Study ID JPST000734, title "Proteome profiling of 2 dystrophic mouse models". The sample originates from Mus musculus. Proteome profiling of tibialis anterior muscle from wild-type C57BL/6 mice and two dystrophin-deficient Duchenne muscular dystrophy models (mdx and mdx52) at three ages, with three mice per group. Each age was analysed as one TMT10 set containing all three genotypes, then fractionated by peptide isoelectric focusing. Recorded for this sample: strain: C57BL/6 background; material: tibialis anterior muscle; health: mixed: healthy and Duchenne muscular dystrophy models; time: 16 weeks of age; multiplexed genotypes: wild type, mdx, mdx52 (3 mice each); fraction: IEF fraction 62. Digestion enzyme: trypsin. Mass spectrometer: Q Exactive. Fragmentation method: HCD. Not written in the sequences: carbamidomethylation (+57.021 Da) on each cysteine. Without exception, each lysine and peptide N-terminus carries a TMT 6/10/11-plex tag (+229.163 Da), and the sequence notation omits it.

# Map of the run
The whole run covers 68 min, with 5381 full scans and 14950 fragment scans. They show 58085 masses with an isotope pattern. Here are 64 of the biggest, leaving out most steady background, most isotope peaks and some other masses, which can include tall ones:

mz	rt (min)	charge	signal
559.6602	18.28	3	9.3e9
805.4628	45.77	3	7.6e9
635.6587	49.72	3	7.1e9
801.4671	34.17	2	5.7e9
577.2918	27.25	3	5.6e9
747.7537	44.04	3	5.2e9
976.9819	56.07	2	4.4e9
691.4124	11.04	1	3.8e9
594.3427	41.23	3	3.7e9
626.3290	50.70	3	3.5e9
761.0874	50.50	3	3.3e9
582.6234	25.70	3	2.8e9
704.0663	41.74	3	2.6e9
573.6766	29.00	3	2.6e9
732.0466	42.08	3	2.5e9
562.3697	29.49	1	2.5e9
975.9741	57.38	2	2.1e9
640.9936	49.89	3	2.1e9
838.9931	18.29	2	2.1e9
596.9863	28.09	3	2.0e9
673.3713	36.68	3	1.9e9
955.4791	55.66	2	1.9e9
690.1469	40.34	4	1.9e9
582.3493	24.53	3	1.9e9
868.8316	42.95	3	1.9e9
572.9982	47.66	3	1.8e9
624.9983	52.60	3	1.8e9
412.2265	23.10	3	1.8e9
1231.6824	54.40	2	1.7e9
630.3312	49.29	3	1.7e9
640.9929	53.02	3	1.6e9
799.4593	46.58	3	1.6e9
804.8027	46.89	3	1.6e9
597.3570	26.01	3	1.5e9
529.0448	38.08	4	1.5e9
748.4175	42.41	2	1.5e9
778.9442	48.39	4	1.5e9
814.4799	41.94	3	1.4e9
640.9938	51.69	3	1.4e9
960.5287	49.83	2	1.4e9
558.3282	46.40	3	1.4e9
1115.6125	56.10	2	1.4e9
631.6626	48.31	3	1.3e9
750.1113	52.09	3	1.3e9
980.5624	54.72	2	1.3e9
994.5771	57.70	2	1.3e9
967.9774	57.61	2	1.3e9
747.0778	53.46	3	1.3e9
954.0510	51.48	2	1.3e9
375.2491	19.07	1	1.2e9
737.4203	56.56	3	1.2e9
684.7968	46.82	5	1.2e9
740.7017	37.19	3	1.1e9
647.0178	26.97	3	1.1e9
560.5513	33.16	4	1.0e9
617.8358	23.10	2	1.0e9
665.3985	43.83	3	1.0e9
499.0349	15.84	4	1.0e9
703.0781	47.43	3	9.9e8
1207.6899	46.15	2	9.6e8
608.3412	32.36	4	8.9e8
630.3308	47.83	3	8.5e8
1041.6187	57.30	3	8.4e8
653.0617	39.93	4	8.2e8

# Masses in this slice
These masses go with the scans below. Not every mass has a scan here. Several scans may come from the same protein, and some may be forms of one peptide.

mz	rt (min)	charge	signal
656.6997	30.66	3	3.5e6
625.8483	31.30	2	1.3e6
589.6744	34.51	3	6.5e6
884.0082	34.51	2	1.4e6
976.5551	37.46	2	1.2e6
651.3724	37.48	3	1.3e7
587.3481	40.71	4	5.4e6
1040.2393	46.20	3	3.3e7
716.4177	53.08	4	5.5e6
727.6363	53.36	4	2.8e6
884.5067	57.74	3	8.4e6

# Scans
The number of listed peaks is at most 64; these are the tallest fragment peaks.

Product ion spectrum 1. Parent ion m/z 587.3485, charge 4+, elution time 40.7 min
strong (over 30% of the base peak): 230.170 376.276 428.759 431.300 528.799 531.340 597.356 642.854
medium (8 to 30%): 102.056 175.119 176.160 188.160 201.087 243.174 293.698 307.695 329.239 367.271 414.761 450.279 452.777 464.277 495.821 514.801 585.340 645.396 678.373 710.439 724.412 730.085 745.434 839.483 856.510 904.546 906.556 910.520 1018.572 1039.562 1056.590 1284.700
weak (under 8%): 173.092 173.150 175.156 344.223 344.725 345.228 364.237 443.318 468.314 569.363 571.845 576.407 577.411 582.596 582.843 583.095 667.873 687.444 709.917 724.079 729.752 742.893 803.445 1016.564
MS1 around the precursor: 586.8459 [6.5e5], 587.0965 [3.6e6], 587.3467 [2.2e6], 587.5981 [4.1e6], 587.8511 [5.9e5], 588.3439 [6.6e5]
Peak labels: 376.276 [y1 +K], 367.271 [y2++ +K], 431.300 [y3++ +Q], 495.821 [y4++ +E], 531.340 [y5++ +A], 645.396 [y7++ +LD], 709.917 [y8++ +E], 745.434 [y9++ +A], 329.239 [b1 +V], 243.174 [b2++ +R], 307.695 [b3++ +E], 364.237 [b4++ +L], 856.510 [b5 +E], 428.759 [b5++], 464.277 [b6++ +A], 1056.590 [b7 +E], 528.799 [b7++], 585.340 [b8++ +L], 1284.700 [b9 +D], 642.854 [b9++], 678.373 [b10++ +A], 742.893 [b11++ +E], 468.314 [b2-NH3], 597.356 [b3-NH3], 710.439 [b4-NH3], 839.483 [b5-NH3], 910.520 [b6-NH3], 1039.562 [b7-NH3], 582.596 [parent-H2O++++], 582.843 [parent-NH3++++], 173.092 [internal EA-CO], 201.087 [internal EA], 102.056 [imm. E], 230.170 [tag ion], 583.095 [parent-NH3++++ isotope]
Best match: VRELEAELDAEQKK selected as M+1 [confident, 99%]
From: Myosin-7B (Myh7b, A2AQP0)

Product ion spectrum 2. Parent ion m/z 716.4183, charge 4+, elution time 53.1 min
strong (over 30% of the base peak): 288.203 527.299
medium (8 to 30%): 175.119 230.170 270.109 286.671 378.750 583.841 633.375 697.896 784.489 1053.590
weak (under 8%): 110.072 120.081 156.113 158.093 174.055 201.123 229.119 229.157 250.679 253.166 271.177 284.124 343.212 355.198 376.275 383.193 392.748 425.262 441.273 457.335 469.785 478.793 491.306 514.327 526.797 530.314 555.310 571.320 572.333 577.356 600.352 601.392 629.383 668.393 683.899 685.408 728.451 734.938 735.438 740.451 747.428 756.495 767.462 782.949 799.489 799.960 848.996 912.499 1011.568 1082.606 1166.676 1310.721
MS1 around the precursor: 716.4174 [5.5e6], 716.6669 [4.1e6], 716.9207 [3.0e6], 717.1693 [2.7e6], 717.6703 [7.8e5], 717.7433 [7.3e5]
Peak labels: 175.119 [y1 +R], 288.203 [y2 +I], 571.320 [y5 +PAD], 514.327 [y7++ +KV], 600.352 [y9++ +GD], 734.938 [y12++ +VAV], 848.996 [y14++ +VE], 229.157 [b2++ +AR], 572.333 [b3 +D], 286.671 [b3++], 343.212 [b4++ +I], 784.489 [b5 +V], 392.748 [b5++], 441.273 [b6++ +P], 469.785 [b7++ +G], 1053.590 [b8 +D], 527.299 [b8++], 1166.676 [b9 +I], 583.841 [b9++], 633.375 [b10++ +V], 697.896 [b11++ +E], 747.428 [b12++ +V], 782.949 [b13++ +A], 158.093 [y1-NH3], 271.177 [y2-NH3], 555.310 [b3-NH3], 668.393 [b4-NH3], 767.462 [b5-NH3], 756.495 [a5], 201.123 [internal DI-CO], 229.119 [internal DI], 270.109 [internal PGD], 284.124 [internal PAD], 383.193 [internal PGDI], 457.335 [internal KV], 530.314 [internal GDK], 629.383 [internal VGDK], 230.170 [tag ion], 735.438 [y12++ isotope]
Best match: ARDIVPGDIVEVAVGDKVPADIR [leaning, 70%]; alternatively ARDIVPGDIVEVAVGDKVPADLR [doubtful, 25%]
I/L variants: identical fragment masses.
From: Sarcoplasmic/endoplasmic reticulum calcium ATPase 1 (Atp2a1, Q8R429) (or a close relative)

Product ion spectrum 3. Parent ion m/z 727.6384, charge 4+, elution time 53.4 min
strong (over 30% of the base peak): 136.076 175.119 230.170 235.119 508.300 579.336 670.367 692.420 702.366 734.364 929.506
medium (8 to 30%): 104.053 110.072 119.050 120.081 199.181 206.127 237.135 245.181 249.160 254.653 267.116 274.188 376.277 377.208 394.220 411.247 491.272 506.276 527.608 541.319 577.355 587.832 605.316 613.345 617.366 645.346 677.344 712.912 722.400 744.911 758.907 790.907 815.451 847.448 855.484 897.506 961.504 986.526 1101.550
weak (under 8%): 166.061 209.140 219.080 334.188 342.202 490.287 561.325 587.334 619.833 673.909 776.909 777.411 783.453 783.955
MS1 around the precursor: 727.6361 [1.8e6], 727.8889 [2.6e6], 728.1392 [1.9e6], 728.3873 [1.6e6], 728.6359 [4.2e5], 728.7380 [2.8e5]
Peak labels: 175.119 [y1 +R], 274.188 [y2 +V], 411.247 [y3 +H], 206.127 [y3++], 508.300 [y4 +P], 254.653 [y4++], 579.336 [y5 +A], 692.420 [y6 +L], 855.484 [y7 +Y], 986.526 [y8 +M], 1101.550 [y9 +D], 377.208 [b1 +M(+15.99)], 490.287 [b2 +L], 605.316 [b3 +D], 734.364 [b4 +E], 619.833 [b6++ +M(+15.99)K], 677.344 [b7++ +D], 790.907 [b9++ +NL], 847.448 [b10++ +L], 961.504 [b12++ +LD], 394.220 [y3-NH3], 491.272 [y4-NH3], 541.319 [b3-CH4SO], 209.140 [internal HV-CO], 235.119 [internal PH], 237.135 [internal HV], 334.188 [internal PHV], 342.202 [internal LLD], 587.334 [internal KDN], 104.053 [imm. M], 110.072 [imm. H], 136.076 [imm. Y], 230.170 [tag ion]
Best match: M(+15.99)LDEM(+15.99)KDNLLLDMYLAPHVR [confident, 99%]
From: COP9 signalosome complex subunit 1 (Gps1, Q99LD4)

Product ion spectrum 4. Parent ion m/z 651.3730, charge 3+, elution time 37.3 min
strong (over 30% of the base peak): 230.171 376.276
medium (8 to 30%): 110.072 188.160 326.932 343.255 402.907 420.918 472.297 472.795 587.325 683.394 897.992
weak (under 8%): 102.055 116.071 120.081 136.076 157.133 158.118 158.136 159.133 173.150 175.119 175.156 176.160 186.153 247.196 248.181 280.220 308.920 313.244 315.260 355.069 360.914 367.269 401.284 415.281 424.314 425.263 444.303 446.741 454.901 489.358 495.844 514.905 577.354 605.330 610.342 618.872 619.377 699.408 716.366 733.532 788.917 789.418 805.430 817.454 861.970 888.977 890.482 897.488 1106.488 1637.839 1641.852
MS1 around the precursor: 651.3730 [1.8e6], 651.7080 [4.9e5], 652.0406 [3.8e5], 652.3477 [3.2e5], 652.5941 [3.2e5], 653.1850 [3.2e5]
Peak labels: 376.276 [y1 +K], 733.532 [y2 +K], 367.269 [y2++], 618.872 [y6++], 683.394 [y7++ +E], 805.430 [y9++ +ED], 343.255 [b1 +L], 472.297 [b2 +E], 587.325 [b3 +D], 716.366 [b4 +E], 1106.488 [b7 +CTE], 788.917 [b9++ +LK], 315.260 [a1], 444.303 [a2], 102.055 [imm. E], 230.171 [tag ion], 619.377 [y6++ isotope], 789.418 [b9++ isotope]
Best match: LEDECTELKK [confident, 99%]
From: Myosin-7B (Myh7b, A2AQP0)

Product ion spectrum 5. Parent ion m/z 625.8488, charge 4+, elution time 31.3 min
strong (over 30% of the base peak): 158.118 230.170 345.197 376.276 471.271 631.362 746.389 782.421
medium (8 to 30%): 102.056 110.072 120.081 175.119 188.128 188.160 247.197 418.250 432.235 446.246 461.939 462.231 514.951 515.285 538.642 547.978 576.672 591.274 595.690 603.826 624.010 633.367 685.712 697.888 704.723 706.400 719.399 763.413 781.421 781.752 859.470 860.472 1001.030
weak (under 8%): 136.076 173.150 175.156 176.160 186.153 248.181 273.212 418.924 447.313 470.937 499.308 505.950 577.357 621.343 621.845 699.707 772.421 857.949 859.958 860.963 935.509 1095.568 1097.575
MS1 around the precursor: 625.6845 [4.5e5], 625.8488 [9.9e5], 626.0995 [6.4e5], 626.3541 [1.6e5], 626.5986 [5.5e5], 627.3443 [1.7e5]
Peak labels: 376.276 [y1 +K], 447.313 [y2 +A], 631.362 [y4 +D(-18.01)S], 746.389 [y5 +D], 859.470 [y6 +L], 685.712 [y14+++], 719.399 [y15+++ +T], 345.197 [b1 +D], 446.246 [b2 +T], 499.308 [b5++ +PPK], 577.357 [b6++ +R], 706.400 [b8++ +EE], 471.271 [b8+++], 514.951 [b9+++ +M], 547.978 [b10+++ +V], 935.509 [b12++ +LD], 624.010 [b12+++], 633.367 [b7-NH3++], 697.888 [b8-NH3++], 763.413 [b9-NH3++], 418.250 [a2], 621.343 [parent-H2O++++], 102.056 [imm. E], 230.170 [tag ion], 515.285 [b9+++ isotope], 860.472 [y6 isotope]
Best match: DTPPKREEMVLDD(-18.01)SAK [leaning, 70%]; alternatively DTPPKREEMVLDDS(-18.01)AK [doubtful, 15%]
The doubt is over which residue is modified.
From: Sarcoplasmic/endoplasmic reticulum calcium ATPase 1 (Atp2a1, Q8R429)

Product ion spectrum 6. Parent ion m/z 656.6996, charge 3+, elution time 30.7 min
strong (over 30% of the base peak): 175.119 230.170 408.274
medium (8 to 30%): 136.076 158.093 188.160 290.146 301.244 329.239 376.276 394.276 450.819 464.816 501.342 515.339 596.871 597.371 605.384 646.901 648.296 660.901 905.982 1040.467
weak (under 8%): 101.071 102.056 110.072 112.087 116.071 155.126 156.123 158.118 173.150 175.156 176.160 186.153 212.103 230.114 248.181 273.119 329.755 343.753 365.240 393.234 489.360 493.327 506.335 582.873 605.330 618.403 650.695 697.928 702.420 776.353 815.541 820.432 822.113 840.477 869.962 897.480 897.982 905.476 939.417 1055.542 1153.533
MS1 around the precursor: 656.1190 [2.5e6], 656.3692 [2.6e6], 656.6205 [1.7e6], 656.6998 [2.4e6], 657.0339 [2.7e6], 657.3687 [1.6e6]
Peak labels: 175.119 [y1 +R], 290.146 [y2 +D], 1153.533 [y9], 820.432 [y11++ +KE], 329.239 [b1 +V], 343.753 [b2++ +K], 815.541 [b3 +E], 408.274 [b3++], 464.816 [b4++ +L], 897.480 [b11++], 158.093 [y1-NH3], 273.119 [y2-NH3], 702.420 [b8-NH3++], 301.244 [a1], 650.695 [parent-H2O+++], 102.056 [imm. E], 112.087 [imm. R-NH3], 136.076 [imm. Y], 230.170 [tag ion], 897.982 [b11++ isotope]
Best match: VKELVYQ(+0.98)TEEDR [leaning, 65%]; alternatively VKELVYQTEEDR selected as M+1 [doubtful, 20%]; alternatively anything else [doubtful, 15%]
Deamidation and a 13C precursor both add about 1 Da.
From: Myosin-7B (Myh7b, A2AQP0)

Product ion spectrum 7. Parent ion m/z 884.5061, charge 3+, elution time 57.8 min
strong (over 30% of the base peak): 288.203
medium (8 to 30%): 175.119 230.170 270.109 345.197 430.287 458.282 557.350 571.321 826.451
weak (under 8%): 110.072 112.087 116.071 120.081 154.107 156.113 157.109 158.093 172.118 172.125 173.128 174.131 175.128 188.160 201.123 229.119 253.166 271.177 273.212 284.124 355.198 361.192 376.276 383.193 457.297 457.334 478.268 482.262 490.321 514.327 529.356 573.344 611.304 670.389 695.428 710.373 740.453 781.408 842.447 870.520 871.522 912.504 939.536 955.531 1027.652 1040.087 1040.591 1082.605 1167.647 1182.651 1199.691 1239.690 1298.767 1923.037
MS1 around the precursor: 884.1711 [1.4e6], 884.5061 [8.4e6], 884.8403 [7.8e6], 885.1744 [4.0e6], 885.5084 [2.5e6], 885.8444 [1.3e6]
Peak labels: 175.119 [y1 +R], 288.203 [y2 +I], 571.321 [y5 +PAD], 1027.652 [y7 +KV], 514.327 [y7++], 1199.691 [y9 +GD], 1298.767 [y10 +V], 345.197 [b1 +D], 458.282 [b2 +I], 557.350 [b3 +V], 842.447 [b6 +P(+15.99)GD], 955.531 [b7 +I], 1182.651 [b19++], 157.109 [y1-H2O], 158.093 [y1-NH3], 271.177 [y2-NH3], 430.287 [a2], 529.356 [a3], 201.123 [internal DI-CO], 229.119 [internal DI], 284.124 [internal PAD], 383.193 [internal VPAD], 457.334 [internal KV], 112.087 [imm. R-NH3], 230.170 [tag ion]
Best match: DIVP(+15.99)GDIVEVAVGDKVPADIR [tentative, 40%]; alternatively DIVP(+15.99)GDIVEVAVGDKVPADLR [doubtful, 15%]; alternatively anything else [tentative, 45%]
I/L variants: identical fragment masses.
From: Sarcoplasmic/endoplasmic reticulum calcium ATPase 1 (Atp2a1, Q8R429) (or a close relative), if the peptide is right

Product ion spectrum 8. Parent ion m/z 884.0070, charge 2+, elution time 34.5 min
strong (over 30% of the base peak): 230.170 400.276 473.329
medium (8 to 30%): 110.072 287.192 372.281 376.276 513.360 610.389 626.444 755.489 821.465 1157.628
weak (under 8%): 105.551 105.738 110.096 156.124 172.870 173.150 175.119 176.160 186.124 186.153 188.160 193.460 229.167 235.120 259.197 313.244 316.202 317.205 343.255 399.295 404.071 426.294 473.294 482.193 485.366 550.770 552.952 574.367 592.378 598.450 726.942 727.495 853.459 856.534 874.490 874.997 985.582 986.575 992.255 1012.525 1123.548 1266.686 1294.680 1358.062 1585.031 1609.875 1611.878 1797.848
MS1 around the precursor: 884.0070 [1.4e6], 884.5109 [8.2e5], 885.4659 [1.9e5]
Peak labels: 376.276 [y1 +K], 473.329 [y2 +P], 610.389 [y3 +H], 1012.525 [y7], 287.192 [b1 +G], 400.276 [b2 +I], 513.360 [b3 +I], 626.444 [b4 +I], 755.489 [b5 +E], 856.534 [b6 +T], 985.582 [b7 +E], 1157.628 [b9 +GD], 1294.680 [b10 +H], 592.378 [y3-H2O], 259.197 [a1], 372.281 [a2], 485.366 [a3], 598.450 [a4], 727.495 [a5], 1266.686 [a10], 874.997 [parent-H2O++], 235.120 [internal HP], 110.072 [imm. H], 230.170 [tag ion]
Best match: GIIIETEGDHPK [confident, 99%]
From: Sodium/calcium exchanger 3 (Slc8a3, S4R2P9)

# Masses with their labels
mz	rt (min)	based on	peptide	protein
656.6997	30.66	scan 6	VKELVYQ(+0.98)TEEDR (uncertain)	Myh7b
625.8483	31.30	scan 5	DTPPKREEMVLDD(-18.01)SAK (site uncertain)	Atp2a1
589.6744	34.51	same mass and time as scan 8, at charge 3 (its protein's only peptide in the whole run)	GIIIETEGDHPK	Slc8a3 (rests on one peptide)
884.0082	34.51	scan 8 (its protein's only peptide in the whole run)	GIIIETEGDHPK	Slc8a3 (rests on one peptide)
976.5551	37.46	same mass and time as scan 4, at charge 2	LEDECTELKK	Myh7b
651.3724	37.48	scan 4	LEDECTELKK	Myh7b
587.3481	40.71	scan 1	VRELEAELDAEQKK selected as M+1	Myh7b
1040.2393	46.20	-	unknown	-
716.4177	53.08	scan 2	ARDIVPGDIVEVAVGDKVPADIR (I or L uncertain)	Atp2a1 (or a close relative)
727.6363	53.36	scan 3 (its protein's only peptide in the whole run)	M(+15.99)LDEM(+15.99)KDNLLLDMYLAPHVR	Gps1 (rests on one peptide)
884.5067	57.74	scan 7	DIVP(+15.99)GDIVEVAVGDKVPADIR (only a guess)	Atp2a1 (or a close relative), if the peptide is right

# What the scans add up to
- Scans 1, 4 and 6: 3 peptides of Myosin-7B (Myh7b, A2AQP0). These scans cover residues 950-959, 1826-1839 and 1854-1865 of its 1941 residues.
- Scans 2 and 5: 2 peptides of Sarcoplasmic/endoplasmic reticulum calcium ATPase 1 (Atp2a1, Q8R429). These scans cover residues 142-164 and 568-583 of its 994 residues. 1 of the peptides could also come from a close relative. Scan 7 may belong here too.